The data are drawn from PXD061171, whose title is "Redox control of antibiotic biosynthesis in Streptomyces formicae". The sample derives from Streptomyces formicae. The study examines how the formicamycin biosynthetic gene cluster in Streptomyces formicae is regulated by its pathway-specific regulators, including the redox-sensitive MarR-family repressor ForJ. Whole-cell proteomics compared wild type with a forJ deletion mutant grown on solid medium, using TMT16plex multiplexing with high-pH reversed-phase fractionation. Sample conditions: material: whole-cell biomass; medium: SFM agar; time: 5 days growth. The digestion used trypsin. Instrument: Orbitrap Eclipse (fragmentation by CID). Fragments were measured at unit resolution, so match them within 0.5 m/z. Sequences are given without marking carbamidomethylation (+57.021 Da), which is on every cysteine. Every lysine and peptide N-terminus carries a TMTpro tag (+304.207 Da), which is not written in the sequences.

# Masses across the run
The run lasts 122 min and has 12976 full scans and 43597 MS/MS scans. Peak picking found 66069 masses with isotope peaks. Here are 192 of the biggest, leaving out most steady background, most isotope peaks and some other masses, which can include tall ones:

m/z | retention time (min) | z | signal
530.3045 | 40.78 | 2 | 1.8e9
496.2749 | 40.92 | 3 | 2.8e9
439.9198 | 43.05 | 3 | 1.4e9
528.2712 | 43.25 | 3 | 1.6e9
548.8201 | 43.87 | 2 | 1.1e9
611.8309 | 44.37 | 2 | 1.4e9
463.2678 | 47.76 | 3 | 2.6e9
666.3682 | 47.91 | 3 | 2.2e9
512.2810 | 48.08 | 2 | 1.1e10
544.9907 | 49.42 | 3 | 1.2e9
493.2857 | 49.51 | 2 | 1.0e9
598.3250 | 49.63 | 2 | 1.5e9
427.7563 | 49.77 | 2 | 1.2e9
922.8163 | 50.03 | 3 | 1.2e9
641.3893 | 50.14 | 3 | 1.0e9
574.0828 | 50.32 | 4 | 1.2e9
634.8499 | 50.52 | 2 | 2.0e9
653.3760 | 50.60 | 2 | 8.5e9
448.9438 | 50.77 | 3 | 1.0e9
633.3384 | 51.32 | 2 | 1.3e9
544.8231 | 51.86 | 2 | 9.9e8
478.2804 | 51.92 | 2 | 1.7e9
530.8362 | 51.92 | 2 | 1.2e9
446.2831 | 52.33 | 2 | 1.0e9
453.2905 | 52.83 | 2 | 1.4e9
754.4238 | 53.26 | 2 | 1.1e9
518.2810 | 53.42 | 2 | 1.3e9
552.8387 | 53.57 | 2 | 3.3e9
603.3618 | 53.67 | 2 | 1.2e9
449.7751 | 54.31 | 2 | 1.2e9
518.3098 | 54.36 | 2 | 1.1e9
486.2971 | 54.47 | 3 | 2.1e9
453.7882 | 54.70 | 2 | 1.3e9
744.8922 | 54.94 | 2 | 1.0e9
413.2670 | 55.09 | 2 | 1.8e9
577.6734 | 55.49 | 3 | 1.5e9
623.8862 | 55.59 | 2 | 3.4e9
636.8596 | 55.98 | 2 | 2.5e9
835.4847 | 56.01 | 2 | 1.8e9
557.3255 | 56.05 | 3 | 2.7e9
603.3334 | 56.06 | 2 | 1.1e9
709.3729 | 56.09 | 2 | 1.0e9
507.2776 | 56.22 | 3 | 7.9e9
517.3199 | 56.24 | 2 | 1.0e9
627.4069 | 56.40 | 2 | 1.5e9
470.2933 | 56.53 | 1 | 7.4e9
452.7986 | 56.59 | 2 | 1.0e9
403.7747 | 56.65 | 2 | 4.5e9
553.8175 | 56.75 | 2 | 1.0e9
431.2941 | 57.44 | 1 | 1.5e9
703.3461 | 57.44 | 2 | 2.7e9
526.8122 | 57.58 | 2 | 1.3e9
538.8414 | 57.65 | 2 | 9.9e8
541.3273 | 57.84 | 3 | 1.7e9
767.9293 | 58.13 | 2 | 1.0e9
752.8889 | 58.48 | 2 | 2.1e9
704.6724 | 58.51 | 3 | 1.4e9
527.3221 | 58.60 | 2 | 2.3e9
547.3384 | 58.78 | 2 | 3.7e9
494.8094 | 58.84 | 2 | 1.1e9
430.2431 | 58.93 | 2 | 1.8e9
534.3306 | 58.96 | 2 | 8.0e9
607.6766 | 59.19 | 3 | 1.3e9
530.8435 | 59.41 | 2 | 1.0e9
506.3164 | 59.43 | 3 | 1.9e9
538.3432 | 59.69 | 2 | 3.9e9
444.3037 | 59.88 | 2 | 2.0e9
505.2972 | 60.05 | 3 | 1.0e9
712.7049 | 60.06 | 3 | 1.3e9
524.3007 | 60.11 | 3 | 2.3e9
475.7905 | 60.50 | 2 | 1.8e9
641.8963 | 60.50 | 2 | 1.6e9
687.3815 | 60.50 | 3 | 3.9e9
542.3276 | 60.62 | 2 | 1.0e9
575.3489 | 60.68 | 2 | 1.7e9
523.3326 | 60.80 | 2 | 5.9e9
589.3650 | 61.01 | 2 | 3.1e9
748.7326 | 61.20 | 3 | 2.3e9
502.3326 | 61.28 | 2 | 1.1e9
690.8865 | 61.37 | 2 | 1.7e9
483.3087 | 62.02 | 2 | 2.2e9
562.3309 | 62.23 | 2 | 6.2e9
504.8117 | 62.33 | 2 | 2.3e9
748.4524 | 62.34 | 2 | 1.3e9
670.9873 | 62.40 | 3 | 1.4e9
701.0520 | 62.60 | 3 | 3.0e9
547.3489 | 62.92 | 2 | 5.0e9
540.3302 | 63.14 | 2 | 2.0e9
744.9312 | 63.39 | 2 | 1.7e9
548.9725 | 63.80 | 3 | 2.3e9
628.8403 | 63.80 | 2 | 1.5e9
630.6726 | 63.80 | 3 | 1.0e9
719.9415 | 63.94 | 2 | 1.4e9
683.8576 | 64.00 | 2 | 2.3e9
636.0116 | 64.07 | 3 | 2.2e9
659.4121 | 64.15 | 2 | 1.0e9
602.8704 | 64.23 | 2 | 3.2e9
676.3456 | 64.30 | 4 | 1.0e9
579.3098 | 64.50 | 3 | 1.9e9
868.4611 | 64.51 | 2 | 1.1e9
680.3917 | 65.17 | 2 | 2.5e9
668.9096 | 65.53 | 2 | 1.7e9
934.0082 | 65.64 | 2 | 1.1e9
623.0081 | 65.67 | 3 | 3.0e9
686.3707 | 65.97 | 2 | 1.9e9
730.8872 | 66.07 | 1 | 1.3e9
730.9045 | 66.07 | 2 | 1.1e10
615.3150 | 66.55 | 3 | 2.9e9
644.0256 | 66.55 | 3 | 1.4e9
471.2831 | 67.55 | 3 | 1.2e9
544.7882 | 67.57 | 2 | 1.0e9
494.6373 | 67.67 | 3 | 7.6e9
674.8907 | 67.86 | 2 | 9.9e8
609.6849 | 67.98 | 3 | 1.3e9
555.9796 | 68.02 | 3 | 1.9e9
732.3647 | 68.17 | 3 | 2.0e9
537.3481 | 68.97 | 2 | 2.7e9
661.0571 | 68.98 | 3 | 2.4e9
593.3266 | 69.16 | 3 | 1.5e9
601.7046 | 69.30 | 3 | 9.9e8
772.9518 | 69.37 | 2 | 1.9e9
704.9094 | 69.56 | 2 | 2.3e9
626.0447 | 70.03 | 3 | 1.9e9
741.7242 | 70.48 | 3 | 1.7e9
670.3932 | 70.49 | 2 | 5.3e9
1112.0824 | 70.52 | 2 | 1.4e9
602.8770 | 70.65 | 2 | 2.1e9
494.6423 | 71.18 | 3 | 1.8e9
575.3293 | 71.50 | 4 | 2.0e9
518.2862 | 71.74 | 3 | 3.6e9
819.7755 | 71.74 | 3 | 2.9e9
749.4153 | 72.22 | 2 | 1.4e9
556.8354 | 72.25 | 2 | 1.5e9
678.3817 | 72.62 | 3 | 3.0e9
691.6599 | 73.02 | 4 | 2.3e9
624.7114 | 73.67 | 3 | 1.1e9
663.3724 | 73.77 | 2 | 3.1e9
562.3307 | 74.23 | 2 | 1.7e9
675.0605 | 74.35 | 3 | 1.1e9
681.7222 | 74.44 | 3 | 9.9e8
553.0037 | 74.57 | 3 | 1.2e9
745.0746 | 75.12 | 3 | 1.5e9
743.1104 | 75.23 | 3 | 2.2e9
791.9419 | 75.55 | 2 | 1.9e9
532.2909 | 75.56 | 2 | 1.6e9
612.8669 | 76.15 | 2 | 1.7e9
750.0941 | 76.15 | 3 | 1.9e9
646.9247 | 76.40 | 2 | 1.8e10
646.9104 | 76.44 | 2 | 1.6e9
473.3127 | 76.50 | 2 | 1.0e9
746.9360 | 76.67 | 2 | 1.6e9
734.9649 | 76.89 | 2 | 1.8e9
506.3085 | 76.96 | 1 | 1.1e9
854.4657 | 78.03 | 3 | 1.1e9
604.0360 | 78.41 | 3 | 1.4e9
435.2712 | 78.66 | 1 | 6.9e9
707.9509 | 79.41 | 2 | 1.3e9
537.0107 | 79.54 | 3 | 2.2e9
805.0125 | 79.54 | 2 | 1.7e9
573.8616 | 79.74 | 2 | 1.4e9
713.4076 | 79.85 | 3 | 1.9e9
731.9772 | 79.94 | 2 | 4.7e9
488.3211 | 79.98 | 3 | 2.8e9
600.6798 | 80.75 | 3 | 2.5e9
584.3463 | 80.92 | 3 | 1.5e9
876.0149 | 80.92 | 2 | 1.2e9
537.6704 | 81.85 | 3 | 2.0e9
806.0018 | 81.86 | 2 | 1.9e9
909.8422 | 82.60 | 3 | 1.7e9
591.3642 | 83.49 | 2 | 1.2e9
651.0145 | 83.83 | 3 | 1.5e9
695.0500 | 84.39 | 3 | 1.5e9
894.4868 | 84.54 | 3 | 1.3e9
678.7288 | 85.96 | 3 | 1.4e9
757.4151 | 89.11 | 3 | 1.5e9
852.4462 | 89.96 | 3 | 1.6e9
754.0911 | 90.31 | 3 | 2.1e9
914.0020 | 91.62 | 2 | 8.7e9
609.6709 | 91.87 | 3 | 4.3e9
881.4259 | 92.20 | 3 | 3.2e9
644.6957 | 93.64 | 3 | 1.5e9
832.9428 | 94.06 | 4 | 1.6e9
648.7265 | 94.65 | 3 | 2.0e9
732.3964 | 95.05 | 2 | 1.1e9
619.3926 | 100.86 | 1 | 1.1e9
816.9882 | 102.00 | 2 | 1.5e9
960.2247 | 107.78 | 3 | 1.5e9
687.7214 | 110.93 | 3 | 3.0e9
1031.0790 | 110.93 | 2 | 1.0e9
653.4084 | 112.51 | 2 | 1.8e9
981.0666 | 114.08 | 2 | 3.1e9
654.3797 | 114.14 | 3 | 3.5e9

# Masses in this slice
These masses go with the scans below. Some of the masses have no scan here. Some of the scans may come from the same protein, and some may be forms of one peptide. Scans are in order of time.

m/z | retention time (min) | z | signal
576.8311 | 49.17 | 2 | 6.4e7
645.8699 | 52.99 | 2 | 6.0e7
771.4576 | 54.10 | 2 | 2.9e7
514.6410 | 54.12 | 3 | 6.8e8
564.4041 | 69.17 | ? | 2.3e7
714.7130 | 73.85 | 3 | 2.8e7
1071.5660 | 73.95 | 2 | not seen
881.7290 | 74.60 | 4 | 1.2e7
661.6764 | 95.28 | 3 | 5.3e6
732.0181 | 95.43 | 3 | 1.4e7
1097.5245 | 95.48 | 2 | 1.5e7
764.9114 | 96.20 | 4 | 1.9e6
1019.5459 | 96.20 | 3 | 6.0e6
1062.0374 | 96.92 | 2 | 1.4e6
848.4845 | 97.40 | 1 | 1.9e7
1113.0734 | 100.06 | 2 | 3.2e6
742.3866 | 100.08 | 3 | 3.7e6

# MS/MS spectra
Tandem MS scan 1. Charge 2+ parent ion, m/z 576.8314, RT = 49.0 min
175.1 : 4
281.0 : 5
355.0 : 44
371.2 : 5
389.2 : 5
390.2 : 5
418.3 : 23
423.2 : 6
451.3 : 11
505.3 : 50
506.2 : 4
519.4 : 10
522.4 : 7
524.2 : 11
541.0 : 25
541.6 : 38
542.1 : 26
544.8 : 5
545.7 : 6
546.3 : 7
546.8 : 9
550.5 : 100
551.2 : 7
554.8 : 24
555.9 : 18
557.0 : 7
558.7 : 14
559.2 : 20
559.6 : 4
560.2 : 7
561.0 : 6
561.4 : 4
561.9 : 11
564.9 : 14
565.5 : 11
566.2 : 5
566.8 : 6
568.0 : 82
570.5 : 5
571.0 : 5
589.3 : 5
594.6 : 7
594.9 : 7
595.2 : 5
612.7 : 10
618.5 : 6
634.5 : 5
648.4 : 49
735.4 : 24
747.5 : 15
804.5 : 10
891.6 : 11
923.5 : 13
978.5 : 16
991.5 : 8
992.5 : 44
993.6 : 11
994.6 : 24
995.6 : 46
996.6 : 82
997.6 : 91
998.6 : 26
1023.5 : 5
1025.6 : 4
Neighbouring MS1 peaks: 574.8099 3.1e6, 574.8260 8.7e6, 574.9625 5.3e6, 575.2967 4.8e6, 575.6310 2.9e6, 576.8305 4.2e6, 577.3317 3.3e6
Proposed sequence: LTEVGSSR
How sure: 99%
From: beta-N-acetylhexosaminidase (KY5_3101c, A0A291Q8U4)
Matched peaks: 175.1 y1, 389.2 y4-NH3, 418.3 b1, 505.3 y5, 506.2 y5 isotope, 519.4 b2, 568.0 p-H2O 2+, 634.5 y6, 648.4 b3, 735.4 y7, 747.5 b4, 804.5 b5, 891.6 b6, 978.5 b7

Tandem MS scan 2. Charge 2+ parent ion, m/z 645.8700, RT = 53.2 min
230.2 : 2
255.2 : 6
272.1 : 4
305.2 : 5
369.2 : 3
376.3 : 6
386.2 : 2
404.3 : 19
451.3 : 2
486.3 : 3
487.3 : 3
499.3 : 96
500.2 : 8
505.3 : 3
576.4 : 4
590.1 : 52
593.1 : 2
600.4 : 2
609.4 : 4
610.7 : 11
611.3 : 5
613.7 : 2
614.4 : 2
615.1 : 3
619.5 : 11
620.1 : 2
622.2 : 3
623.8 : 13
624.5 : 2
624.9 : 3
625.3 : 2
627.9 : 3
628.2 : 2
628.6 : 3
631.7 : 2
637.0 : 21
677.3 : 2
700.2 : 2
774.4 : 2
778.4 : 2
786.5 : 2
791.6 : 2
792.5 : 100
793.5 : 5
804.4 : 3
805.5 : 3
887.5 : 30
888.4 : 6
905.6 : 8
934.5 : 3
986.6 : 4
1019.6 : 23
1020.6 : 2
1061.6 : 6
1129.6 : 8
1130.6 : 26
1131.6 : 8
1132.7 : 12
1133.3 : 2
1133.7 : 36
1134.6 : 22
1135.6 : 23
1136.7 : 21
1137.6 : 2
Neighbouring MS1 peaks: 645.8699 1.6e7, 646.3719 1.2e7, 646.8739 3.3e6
Proposed sequence: VTATDLNPR
How sure: 99%
From: Uncharacterized protein (KY5_4364, A0A291QCN0)
Matched peaks: 255.2 y2-NH3, 272.1 y2, 369.2 y3-NH3, 376.3 a1, 386.2 y3, 404.3 b1, 487.3 b2-H2O, 499.3 y4, 500.2 y4 isotope, 505.3 b2, 576.4 b3, 614.4 y5, 637.0 p-H2O 2+, 677.3 b4, 786.5 y7, 792.5 b5, 793.5 b5 isotope, 887.5 y8, 888.4 y8 isotope, 905.6 b6, 1019.6 b7, 1020.6 b7 isotope

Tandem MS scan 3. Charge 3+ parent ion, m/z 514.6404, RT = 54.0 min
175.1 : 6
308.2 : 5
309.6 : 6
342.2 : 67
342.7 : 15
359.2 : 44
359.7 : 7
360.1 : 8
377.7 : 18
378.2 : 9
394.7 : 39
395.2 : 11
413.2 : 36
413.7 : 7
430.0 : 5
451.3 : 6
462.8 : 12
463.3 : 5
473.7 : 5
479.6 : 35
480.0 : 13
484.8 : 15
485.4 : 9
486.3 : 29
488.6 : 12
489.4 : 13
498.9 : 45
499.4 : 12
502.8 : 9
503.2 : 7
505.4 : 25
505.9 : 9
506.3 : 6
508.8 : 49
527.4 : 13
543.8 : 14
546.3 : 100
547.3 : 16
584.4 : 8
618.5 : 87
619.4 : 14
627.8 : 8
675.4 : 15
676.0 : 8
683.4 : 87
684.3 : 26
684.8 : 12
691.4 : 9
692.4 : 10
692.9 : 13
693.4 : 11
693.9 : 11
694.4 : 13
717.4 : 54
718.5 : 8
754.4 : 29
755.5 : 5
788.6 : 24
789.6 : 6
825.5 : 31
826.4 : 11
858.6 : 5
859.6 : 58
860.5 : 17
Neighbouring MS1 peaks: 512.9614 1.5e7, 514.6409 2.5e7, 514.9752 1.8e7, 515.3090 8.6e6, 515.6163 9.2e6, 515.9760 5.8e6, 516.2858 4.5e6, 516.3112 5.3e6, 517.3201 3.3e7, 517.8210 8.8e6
Proposed sequence: TVLVAAHGNSLR
How sure: 99%
From: 2,3-bisphosphoglycerate-dependent phosphoglycerate mutase (gpmA, A0A291QBC2)
Matched peaks: 175.1 y1, 342.2 y6 2+, 377.7 y7 2+, 413.2 y8 2+, 462.8 y9 2+, 489.4 y4, 498.9 b7 2+, 505.4 b2, 508.8 p-H2O 3+, 527.4 b8 2+, 546.3 y5, 547.3 y5 isotope, 584.4 b9 2+, 618.5 b3, 619.4 b3 isotope, 627.8 b10 2+, 675.4 b11-H2O 2+, 683.4 y6, 684.3 y6 isotope, 717.4 b4, 718.5 b4 isotope, 754.4 y7, 755.5 y7 isotope, 788.6 b5, 789.6 b5 isotope, 825.5 y8, 826.4 y8 isotope, 859.6 b6, 860.5 b6 isotope

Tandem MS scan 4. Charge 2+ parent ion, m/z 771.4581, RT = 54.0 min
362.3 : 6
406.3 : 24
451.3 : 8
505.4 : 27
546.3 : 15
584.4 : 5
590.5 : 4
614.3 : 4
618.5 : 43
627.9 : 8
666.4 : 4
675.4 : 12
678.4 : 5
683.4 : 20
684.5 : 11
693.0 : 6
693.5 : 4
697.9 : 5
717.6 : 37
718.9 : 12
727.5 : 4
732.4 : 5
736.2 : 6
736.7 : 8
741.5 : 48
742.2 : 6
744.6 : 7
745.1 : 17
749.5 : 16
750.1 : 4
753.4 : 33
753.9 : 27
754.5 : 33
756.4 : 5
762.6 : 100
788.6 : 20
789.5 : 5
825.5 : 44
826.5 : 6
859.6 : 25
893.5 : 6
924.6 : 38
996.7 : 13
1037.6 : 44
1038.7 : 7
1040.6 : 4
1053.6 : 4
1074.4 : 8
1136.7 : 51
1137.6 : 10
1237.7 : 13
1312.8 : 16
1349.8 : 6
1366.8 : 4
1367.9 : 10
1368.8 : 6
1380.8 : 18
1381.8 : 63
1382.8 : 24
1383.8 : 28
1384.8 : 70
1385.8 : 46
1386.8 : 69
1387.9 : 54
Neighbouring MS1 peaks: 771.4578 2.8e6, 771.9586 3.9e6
Same neutral mass as scan 3, in a different charge state and at about the same time. The peaks in common include scan 3's b5, b6, b9 2+, b10 2+, y5, y6, y7 and y8.
Proposed sequence: TVLVAAHGNSLR
How sure: 99%
From: 2,3-bisphosphoglycerate-dependent phosphoglycerate mutase (gpmA, A0A291QBC2)
Matched peaks: 406.3 b1, 505.4 b2, 546.3 y5, 584.4 b9 2+, 590.5 a3, 618.5 b3, 627.9 b10 2+, 666.4 y6-NH3, 683.4 y6, 684.5 y6 isotope, 717.6 b4, 754.5 y7, 762.6 p-H2O 2+, 788.6 b5, 789.5 b5 isotope, 825.5 y8, 826.5 y8 isotope, 859.6 b6, 924.6 y9, 996.7 b7, 1037.6 y10, 1038.7 y10 isotope, 1053.6 b8, 1136.7 y11, 1137.6 y11 isotope, 1237.7 b10-NH3, 1349.8 b11-H2O, 1367.9 b11, 1368.8 b11 isotope

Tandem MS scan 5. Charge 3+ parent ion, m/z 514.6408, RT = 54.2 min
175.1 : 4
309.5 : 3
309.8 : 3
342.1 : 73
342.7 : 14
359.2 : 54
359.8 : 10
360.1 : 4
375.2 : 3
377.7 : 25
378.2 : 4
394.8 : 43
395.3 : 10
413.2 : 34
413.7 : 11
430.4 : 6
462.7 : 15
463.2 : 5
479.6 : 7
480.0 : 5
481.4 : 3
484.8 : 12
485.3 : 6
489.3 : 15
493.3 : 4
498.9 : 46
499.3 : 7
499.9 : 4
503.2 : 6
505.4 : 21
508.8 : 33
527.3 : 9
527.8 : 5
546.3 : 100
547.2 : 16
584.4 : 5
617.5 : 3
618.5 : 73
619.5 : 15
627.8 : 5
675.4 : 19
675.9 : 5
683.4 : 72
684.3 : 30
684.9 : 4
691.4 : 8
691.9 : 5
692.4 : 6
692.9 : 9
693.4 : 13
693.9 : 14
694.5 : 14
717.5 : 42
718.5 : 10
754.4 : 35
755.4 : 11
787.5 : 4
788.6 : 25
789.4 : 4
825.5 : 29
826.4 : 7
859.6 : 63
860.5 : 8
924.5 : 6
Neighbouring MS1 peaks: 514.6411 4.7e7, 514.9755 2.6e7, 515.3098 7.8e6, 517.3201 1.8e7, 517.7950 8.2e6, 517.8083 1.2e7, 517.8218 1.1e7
The same neutral mass as scan 4, in a different charge state and at about the same time. Recurring here: that scan's b6, b9 2+, b10 2+, y5, y6, y7, y8 and y9.
Proposed sequence: TVLVAAHGNSLR
How sure: 99%
From: 2,3-bisphosphoglycerate-dependent phosphoglycerate mutase (gpmA, A0A291QBC2)
Matched peaks: 175.1 y1, 342.1 y6 2+, 375.2 y3, 377.7 y7 2+, 394.8 b5 2+, 413.2 y8 2+, 430.4 b6 2+, 462.7 y9 2+, 489.3 y4, 498.9 b7 2+, 505.4 b2, 508.8 p-H2O 3+, 527.3 b8 2+, 546.3 y5, 547.2 y5 isotope, 584.4 b9 2+, 618.5 b3, 619.5 b3 isotope, 627.8 b10 2+, 675.4 b11-H2O 2+, 683.4 y6, 717.5 b4, 718.5 b4 isotope, 754.4 y7, 755.4 y7 isotope, 788.6 b5, 789.4 b5 isotope, 825.5 y8, 826.4 y8 isotope, 859.6 b6, 860.5 b6 isotope, 924.5 y9

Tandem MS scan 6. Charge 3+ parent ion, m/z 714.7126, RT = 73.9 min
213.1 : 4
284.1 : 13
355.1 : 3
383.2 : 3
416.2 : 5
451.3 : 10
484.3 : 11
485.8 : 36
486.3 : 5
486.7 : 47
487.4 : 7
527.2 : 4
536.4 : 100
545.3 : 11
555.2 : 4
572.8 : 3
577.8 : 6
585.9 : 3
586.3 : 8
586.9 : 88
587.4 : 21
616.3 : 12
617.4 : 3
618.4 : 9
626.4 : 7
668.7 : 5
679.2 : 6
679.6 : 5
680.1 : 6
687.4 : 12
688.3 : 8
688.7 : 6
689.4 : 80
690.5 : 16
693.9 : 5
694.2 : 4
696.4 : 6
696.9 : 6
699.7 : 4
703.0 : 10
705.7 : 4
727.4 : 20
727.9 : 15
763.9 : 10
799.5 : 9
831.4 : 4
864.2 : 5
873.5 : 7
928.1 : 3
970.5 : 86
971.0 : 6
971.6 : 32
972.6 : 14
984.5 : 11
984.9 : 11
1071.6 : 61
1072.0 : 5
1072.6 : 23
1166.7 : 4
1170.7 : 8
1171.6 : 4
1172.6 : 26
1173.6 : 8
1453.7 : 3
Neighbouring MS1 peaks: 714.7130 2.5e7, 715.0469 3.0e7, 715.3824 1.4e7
Proposed sequence: GAGGAAPDAVTPWAAEQLR
How sure: 99%
From: Metallophosphoesterase (KY5_3643, A0A291QAE4)
Matched peaks: 416.2 y3, 451.3 b8 2+, 485.8 y8 2+, 486.7 b9 2+, 536.4 y9 2+ or b10 2+, 545.3 y4, 585.9 y10 2+, 586.9 b11 2+, 616.3 y5, 617.4 y5 isotope, 618.4 b5, 626.4 b12-H2O 2+, 687.4 y6, 689.4 b6, 690.5 b6 isotope, 727.4 y13 2+, 763.9 b14 2+, 799.5 b15 2+, 873.5 y7, 928.1 b17 2+, 970.5 y8, 984.5 b18 2+, 1071.6 y9 or b10, 1170.7 y10, 1171.6 y10 isotope, 1172.6 b11, 1173.6 b11 isotope, 1453.7 y13

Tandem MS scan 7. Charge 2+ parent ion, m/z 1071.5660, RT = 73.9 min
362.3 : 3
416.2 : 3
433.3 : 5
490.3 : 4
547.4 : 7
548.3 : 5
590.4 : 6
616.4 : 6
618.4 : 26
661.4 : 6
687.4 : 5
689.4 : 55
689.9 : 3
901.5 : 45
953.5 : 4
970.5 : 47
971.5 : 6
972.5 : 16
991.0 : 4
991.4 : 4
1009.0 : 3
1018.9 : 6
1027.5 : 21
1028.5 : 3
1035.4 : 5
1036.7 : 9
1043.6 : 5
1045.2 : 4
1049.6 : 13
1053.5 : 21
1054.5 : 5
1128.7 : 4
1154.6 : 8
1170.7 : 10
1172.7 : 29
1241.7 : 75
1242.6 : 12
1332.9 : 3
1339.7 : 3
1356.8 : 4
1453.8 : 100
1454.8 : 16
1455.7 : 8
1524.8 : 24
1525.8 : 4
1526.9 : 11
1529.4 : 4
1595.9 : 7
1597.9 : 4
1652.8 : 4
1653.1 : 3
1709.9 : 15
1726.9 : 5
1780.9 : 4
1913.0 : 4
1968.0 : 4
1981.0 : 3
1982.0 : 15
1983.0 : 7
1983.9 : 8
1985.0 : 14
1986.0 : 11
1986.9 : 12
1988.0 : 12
Same neutral mass as scan 6, at another charge and at about the same time. Recurring here: scan 6's b5, b6, b11, y5, y6, y8, y10 and y13.
Proposed sequence: GAGGAAPDAVTPWAAEQLR
How sure: 99%
From: Metallophosphoesterase (KY5_3643, A0A291QAE4)
Matched peaks: 362.3 b1, 433.3 b2, 490.3 b3, 547.4 b4, 590.4 a5, 616.4 y5, 618.4 b5, 661.4 a6, 687.4 y6, 689.4 b6, 901.5 b8, 953.5 y8-NH3, 970.5 y8, 971.5 y8 isotope, 972.5 b9, 1043.6 a10, 1053.5 b10-H2O or y9-H2O, 1154.6 b11-H2O, 1170.7 y10, 1172.7 b11, 1241.7 y11, 1242.6 y11 isotope, 1339.7 y12-NH3, 1356.8 y12, 1453.8 y13, 1454.8 y13 isotope, 1524.8 y14, 1525.8 y14 isotope, 1526.9 b14, 1595.9 y15, 1597.9 b15, 1652.8 y16, 1709.9 y17, 1726.9 b16, 1780.9 y18, 1968.0 b18

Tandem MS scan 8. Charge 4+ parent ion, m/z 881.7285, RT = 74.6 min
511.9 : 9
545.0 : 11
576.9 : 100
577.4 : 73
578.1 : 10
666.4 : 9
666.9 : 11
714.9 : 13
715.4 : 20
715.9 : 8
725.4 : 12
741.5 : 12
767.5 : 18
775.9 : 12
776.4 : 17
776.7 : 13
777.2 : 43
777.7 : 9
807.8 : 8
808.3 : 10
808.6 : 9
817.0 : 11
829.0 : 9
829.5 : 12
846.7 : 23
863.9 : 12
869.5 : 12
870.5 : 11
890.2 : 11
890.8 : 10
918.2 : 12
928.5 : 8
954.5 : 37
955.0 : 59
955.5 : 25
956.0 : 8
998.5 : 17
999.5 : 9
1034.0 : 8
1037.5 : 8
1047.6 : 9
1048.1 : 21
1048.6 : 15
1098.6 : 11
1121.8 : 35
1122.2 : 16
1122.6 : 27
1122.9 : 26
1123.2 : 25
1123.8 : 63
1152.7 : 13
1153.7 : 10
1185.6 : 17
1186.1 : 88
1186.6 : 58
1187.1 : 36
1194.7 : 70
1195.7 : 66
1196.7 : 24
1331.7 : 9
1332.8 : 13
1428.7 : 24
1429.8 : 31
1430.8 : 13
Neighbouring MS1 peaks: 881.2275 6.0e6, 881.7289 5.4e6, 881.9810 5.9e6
Proposed sequence: KTGAADPSITVEEWPHPVEQPLGEAVR picked at isotope +2
How sure: 90%
From: Uncharacterized protein (KY5_4364, A0A291QCN0)
Matched peaks: 576.9 b6 2+, 666.4 y12 2+, 714.9 y13 2+, 725.4 b9 2+, 741.5 y7, 775.9 b10 2+, 777.2 b16 3+, 808.3 y14 2+, 869.5 y8, 890.2 b12 2+, 955.0 b13 2+, 998.5 y9, 999.5 y9 isotope, 1037.5 b5, 1047.6 b14 2+, 1152.7 b6, 1153.7 b6 isotope, 1185.6 y21 2+, 1194.7 y11, 1195.7 y11 isotope, 1331.7 y12, 1428.7 y13

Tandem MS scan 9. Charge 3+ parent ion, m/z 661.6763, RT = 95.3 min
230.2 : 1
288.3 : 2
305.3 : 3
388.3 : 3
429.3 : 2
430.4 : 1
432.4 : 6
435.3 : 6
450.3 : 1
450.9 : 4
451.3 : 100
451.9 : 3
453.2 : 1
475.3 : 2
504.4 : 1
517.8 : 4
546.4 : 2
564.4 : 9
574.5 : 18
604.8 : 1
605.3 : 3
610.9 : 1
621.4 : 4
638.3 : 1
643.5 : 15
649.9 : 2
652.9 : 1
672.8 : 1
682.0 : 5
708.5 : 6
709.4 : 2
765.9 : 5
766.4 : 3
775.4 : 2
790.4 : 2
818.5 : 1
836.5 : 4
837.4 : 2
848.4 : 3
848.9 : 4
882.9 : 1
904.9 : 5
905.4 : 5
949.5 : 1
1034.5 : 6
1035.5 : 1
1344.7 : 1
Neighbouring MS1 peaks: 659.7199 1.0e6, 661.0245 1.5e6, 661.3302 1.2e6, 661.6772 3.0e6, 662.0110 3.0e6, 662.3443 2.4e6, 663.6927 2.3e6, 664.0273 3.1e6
Proposed sequence: GLADEDELQSWFIR
How sure: 99%
From: beta-N-acetylhexosaminidase (KY5_3101c, A0A291Q8U4)
Matched peaks: 288.3 y2, 435.3 y3, 517.8 b7 2+, 546.4 b3, 574.5 b8 2+, 621.4 y4, 643.5 b4-H2O, 682.0 b10 2+, 708.5 y5, 709.4 y5 isotope, 765.9 b11-H2O 2+, 836.5 y6, 837.4 y6 isotope, 848.4 b12 2+, 904.9 b13 2+, 905.4 b6, 949.5 y7, 1034.5 b7, 1035.5 b7 isotope

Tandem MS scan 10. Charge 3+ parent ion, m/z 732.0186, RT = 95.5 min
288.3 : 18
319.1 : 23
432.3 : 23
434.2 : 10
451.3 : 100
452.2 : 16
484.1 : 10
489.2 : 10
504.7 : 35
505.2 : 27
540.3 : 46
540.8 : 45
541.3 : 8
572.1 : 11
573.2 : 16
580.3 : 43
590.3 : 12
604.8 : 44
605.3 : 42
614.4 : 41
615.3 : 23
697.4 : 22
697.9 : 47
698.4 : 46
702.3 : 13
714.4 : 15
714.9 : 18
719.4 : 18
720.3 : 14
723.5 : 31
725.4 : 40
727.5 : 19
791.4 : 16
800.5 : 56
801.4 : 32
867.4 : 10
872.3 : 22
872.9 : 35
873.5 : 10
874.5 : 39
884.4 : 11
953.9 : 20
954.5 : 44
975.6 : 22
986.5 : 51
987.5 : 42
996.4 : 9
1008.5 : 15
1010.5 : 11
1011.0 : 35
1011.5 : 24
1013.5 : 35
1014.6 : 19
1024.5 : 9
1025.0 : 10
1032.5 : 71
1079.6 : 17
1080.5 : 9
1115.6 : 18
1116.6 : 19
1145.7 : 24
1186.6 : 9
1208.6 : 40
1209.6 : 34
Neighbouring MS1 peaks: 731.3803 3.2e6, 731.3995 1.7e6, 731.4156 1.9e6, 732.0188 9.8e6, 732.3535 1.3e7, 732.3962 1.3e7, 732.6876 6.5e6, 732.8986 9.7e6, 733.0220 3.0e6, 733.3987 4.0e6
Proposed sequence: ESGFPDAAEWADYYLR
How sure: 99%
From: Metallophosphoesterase (KY5_3643, A0A291QAE4)
Matched peaks: 288.3 y2, 434.2 b1, 451.3 y3, 452.2 y3 isotope, 540.3 b8 2+, 604.8 b9 2+, 614.4 y4, 697.9 b10 2+, 725.4 b4, 800.5 y6, 801.4 y6 isotope, 872.9 b13 2+, 953.9 b14 2+, 986.5 y7, 1008.5 b7, 1011.0 b15 2+, 1079.6 b8, 1080.5 b8 isotope, 1115.6 y8, 1186.6 y9, 1208.6 b9, 1209.6 b9 isotope

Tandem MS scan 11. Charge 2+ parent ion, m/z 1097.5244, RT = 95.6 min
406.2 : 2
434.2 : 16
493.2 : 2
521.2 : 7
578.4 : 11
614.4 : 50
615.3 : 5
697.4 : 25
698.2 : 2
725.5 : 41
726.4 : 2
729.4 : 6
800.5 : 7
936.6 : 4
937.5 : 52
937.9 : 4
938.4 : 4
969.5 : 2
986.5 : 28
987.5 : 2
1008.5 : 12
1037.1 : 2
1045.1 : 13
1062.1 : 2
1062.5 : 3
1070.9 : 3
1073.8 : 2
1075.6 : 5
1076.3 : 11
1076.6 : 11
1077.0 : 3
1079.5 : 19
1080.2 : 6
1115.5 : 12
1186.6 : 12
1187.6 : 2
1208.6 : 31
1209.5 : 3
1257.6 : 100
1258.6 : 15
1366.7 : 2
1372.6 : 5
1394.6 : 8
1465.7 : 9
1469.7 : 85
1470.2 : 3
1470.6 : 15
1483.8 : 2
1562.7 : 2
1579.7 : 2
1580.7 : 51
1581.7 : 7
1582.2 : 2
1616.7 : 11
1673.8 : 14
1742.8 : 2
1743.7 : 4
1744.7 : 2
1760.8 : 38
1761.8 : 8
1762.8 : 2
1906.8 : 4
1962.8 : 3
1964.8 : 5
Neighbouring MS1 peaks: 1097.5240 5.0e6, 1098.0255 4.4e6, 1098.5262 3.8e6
The same neutral mass as scan 10, at another charge and at about the same time. The peaks in common include scan 10's b7, b8, b9, y4, y6, y7, y8 and y9.
Proposed sequence: ESGFPDAAEWADYYLR
How sure: 99%
From: Metallophosphoesterase (KY5_3643, A0A291QAE4)
Matched peaks: 406.2 a1, 434.2 b1, 493.2 a2, 521.2 b2, 578.4 b3, 614.4 y4, 615.3 y4 isotope, 697.4 a4, 725.5 b4, 726.4 b4 isotope, 729.4 y5, 800.5 y6, 937.5 b6, 969.5 y7-NH3, 986.5 y7, 987.5 y7 isotope, 1008.5 b7, 1062.5 b8-NH3, 1079.5 b8, 1115.5 y8, 1186.6 y9, 1187.6 y9 isotope, 1208.6 b9, 1209.5 b9 isotope, 1257.6 y10, 1258.6 y10 isotope, 1366.7 a10, 1372.6 y11, 1394.6 b10, 1465.7 b11, 1469.7 y12, 1562.7 b12-H2O, 1580.7 b12, 1581.7 b12 isotope, 1616.7 y13, 1673.8 y14, 1742.8 y15-H2O, 1760.8 y15, 1761.8 y15 isotope, 1906.8 b14

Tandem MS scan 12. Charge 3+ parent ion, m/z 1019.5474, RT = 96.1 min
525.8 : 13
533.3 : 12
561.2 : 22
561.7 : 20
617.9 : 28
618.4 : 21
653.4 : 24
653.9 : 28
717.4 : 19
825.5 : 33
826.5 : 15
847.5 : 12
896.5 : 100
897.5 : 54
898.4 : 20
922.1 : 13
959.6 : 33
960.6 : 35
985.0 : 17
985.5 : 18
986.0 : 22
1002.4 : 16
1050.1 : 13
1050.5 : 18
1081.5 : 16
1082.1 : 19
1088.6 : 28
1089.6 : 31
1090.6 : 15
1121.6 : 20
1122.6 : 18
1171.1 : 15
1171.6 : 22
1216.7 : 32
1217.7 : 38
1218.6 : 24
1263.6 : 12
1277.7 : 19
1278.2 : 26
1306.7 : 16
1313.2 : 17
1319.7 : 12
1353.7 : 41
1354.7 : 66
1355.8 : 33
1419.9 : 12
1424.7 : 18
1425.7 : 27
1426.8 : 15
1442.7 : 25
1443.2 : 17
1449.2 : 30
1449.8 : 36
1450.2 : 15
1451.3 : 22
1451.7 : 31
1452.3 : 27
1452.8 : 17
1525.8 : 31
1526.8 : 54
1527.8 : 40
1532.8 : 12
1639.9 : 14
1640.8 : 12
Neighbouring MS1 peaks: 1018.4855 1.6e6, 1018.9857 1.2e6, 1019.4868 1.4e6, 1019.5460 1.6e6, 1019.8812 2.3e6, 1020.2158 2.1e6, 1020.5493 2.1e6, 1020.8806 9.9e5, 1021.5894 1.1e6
Proposed sequence: EVYEAPGAIALITAHQELENVTVER
How sure: 99%
From: Argininosuccinate synthase (argG, A0ABY3WN58)
Matched peaks: 533.3 b2, 717.4 y6, 825.5 b4, 826.5 b4 isotope, 896.5 b5, 897.5 b5 isotope, 959.6 y8, 985.5 b16 2+, 1050.5 b7, 1081.5 y20 2+, 1088.6 y9, 1121.6 b8, 1216.7 y10, 1277.7 b21 2+ or a10, 1353.7 y11, 1424.7 y12, 1525.8 y13

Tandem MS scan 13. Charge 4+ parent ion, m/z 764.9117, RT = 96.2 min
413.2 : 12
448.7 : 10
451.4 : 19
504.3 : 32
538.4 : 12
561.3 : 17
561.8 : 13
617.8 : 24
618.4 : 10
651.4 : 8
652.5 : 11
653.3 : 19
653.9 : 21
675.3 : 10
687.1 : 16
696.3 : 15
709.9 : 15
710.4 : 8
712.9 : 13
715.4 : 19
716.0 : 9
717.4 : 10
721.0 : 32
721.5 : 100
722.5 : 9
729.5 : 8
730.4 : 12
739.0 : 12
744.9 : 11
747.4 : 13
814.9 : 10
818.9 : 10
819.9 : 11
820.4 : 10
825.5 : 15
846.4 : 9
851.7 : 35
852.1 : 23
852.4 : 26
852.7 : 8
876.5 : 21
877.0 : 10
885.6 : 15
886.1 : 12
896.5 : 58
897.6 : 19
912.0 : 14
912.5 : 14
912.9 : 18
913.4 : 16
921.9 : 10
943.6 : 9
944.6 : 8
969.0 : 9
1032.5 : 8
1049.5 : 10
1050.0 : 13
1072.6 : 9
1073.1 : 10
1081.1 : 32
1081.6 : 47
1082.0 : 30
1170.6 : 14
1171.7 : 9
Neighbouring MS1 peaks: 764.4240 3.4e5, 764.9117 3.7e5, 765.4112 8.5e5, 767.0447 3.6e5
The same neutral mass as scan 12, in a different charge state and at about the same time. Recurring here: scan 12's b4, b5, y6 and y20 2+.
Proposed sequence: EVYEAPGAIALITAHQELENVTVER
How sure: 99%
From: Argininosuccinate synthase (argG, A0ABY3WN58)
Matched peaks: 504.3 y4, 696.3 b3, 712.9 y12 2+, 717.4 y6, 721.5 y20 3+, 819.9 y14 2+, 825.5 b4, 846.4 y7, 852.4 b14 2+, 876.5 y15 2+, 896.5 b5, 897.6 b5 isotope, 912.0 y16 2+ or b15-H2O 2+, 1032.5 y19 2+ or b7-H2O, 1049.5 b17 2+, 1081.6 y20 2+, 1170.6 b19 2+

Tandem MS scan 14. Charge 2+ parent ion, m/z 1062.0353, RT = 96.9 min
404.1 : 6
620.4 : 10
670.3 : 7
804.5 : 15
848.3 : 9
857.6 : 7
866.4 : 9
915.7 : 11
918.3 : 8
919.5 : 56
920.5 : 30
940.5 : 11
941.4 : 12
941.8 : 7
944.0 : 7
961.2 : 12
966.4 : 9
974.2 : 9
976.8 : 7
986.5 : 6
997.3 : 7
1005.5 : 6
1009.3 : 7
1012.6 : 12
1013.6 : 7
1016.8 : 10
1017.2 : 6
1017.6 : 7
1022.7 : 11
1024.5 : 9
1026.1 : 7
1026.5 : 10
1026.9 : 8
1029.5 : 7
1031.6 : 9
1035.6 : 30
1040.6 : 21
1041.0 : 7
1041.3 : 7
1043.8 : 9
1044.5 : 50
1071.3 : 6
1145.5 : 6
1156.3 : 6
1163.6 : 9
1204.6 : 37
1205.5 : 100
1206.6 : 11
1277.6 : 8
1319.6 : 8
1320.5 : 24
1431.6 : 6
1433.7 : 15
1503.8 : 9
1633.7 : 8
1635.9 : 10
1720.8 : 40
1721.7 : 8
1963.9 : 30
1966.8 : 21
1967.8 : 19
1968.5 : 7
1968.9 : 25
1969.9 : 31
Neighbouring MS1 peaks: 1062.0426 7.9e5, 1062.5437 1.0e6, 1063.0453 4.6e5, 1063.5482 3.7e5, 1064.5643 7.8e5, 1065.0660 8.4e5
Proposed sequence: VSEALDGWNTAWGAWR
How sure: 90%
From: Uncharacterized protein (KY5_3011c, A0A291Q8J9)
Matched peaks: 404.1 b1, 620.4 b3, 804.5 b5, 919.5 b6, 920.5 b6 isotope, 961.2 y8, 976.8 b7, 1204.6 y10, 1319.6 y11, 1431.6 b11-NH3, 1503.8 y13

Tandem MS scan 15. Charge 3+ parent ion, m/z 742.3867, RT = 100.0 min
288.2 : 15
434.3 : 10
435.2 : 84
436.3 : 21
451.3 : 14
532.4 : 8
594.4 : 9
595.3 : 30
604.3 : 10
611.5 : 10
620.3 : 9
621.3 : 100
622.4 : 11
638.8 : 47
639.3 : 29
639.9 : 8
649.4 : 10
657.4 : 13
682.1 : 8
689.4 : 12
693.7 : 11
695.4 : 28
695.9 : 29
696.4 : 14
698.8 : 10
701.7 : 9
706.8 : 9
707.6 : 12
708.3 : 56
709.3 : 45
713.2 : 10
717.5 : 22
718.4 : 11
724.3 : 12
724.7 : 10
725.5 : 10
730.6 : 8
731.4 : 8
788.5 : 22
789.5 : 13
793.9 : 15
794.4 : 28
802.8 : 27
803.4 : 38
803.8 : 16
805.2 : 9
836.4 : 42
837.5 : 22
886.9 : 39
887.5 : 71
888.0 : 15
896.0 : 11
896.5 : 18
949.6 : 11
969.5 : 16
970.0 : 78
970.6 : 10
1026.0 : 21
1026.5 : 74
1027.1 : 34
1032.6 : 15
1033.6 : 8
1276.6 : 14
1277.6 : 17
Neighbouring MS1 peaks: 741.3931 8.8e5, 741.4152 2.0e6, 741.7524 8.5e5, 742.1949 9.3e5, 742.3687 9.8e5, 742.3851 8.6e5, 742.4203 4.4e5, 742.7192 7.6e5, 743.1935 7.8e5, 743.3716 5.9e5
Against scan 9, the neutral mass is about 242.13 Da heavier. Recurring here: scan 9's y2, y3, y4, y5, y6 and y7. Moved by the same mass, divided by the ion's charge: scan 9's b3 to 788.5 (b5 here), b7 to 1276.6 (b9 here), b7 2+ to 638.8 (b9 2+ here), b8 2+ to 695.4 (b10 2+ here), b10 2+ to 803.4 (b12 2+ here).
Proposed sequence: ELGLADEDELQSWFIR
How sure: 99%
From: beta-N-acetylhexosaminidase (KY5_3101c, A0A291Q8U4)
Matched peaks: 288.2 y2, 434.3 b1, 435.2 y3, 436.3 y3 isotope, 604.3 b3 or y4-NH3, 621.3 y4, 622.4 y4 isotope, 638.8 b9 2+, 689.4 a4, 695.4 b10 2+, 708.3 y5, 717.5 b4, 718.4 b4 isotope, 788.5 b5, 789.5 b5 isotope, 793.9 b12-H2O 2+, 803.4 b12 2+, 836.4 y6, 837.5 y6 isotope, 886.9 b13-H2O 2+, 896.0 b13 2+, 896.5 y15 2+, 949.6 y7, 969.5 b14 2+, 1026.5 b15 2+, 1032.6 b7, 1033.6 b7 isotope, 1276.6 b9

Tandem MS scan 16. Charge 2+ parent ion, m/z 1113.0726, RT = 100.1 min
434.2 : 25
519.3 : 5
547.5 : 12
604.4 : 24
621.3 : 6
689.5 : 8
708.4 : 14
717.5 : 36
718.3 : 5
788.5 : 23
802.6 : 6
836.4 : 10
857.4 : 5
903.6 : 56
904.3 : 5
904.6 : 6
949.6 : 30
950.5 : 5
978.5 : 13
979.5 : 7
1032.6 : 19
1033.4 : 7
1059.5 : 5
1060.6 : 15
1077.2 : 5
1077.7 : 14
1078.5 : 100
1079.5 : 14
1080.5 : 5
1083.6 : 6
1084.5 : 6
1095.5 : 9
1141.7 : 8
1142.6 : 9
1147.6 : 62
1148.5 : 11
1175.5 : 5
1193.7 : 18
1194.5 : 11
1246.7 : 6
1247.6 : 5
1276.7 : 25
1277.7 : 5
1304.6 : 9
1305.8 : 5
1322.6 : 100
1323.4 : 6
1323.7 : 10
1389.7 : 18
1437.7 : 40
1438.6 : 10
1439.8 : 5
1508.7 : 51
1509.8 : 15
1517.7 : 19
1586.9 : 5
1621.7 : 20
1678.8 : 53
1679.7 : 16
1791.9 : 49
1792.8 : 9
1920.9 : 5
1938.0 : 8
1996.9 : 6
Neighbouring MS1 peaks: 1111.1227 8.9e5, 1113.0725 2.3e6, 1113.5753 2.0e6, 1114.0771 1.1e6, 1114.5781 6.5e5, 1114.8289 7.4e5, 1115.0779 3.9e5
Same neutral mass as scan 15, in a different charge state and at about the same time. Recurring here: scan 15's b4, b5, b7, b9, y4, y5, y6 and y7.
Proposed sequence: ELGLADEDELQSWFIR
How sure: 99%
From: beta-N-acetylhexosaminidase (KY5_3101c, A0A291Q8U4)
Matched peaks: 434.2 b1, 519.3 a2, 547.5 b2, 604.4 b3, 621.3 y4, 689.5 a4, 708.4 y5, 717.5 b4, 718.3 b4 isotope, 788.5 b5, 802.6 y13-H2O 2+, 836.4 y6, 903.6 b6, 949.6 y7, 950.5 y7 isotope, 1032.6 b7, 1060.6 y8-H2O, 1078.5 y8, 1079.5 y8 isotope, 1147.6 b8, 1148.5 b8 isotope, 1175.5 y9-H2O, 1193.7 y9, 1194.5 y9 isotope, 1276.7 b9, 1277.7 b9 isotope, 1304.6 y10-H2O, 1305.8 y10-H2O isotope, 1322.6 y10, 1389.7 b10, 1437.7 y11, 1438.6 y11 isotope, 1508.7 y12, 1509.8 y12 isotope, 1517.7 b11, 1586.9 b12-H2O, 1621.7 y13, 1678.8 y14, 1679.7 y14 isotope, 1791.9 y15, 1792.8 y15 isotope, 1920.9 b14-NH3, 1938.0 b14

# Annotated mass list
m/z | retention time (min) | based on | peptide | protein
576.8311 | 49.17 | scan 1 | LTEVGSSR | beta-N-acetylhexosaminidase (A0A291Q8U4)
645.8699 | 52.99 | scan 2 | VTATDLNPR | Uncharacterized protein (A0A291QCN0)
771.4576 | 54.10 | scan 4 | TVLVAAHGNSLR | gpmA
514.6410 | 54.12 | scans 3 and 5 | TVLVAAHGNSLR | gpmA
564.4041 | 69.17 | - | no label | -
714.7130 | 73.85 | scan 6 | GAGGAAPDAVTPWAAEQLR | Metallophosphoesterase (A0A291QAE4)
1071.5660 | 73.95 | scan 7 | GAGGAAPDAVTPWAAEQLR | Metallophosphoesterase (A0A291QAE4)
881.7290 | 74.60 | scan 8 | KTGAADPSITVEEWPHPVEQPLGEAVR picked at isotope +2 | Uncharacterized protein (A0A291QCN0)
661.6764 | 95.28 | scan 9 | GLADEDELQSWFIR | beta-N-acetylhexosaminidase (A0A291Q8U4)
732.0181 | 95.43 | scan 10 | ESGFPDAAEWADYYLR | Metallophosphoesterase (A0A291QAE4)
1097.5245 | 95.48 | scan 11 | ESGFPDAAEWADYYLR | Metallophosphoesterase (A0A291QAE4)
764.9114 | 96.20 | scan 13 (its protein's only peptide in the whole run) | EVYEAPGAIALITAHQELENVTVER | argG (rests on one peptide)
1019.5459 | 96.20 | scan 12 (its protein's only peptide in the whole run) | EVYEAPGAIALITAHQELENVTVER | argG (rests on one peptide)
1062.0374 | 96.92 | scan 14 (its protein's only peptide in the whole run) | VSEALDGWNTAWGAWR | Uncharacterized protein (A0A291Q8J9) (rests on one peptide)
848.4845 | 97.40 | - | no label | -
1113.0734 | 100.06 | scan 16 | ELGLADEDELQSWFIR | beta-N-acetylhexosaminidase (A0A291Q8U4)
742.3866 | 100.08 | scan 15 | ELGLADEDELQSWFIR | beta-N-acetylhexosaminidase (A0A291Q8U4)

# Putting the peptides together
- Scans 1, 9, 15 and 16: 3 peptides of beta-N-acetylhexosaminidase (KY5_3101c, A0A291Q8U4). These scans cover residues 191-198 and 333-348 of its 541 residues.
- Scans 2 and 8: 2 peptides of Uncharacterized protein (KY5_4364, A0A291QCN0). These scans cover residues 191-199 and 366-392 of its 507 residues.
- Scans 6, 7, 10 and 11: 2 peptides of Metallophosphoesterase (KY5_3643, A0A291QAE4). These scans cover residues 76-94 and 216-231 of its 254 residues.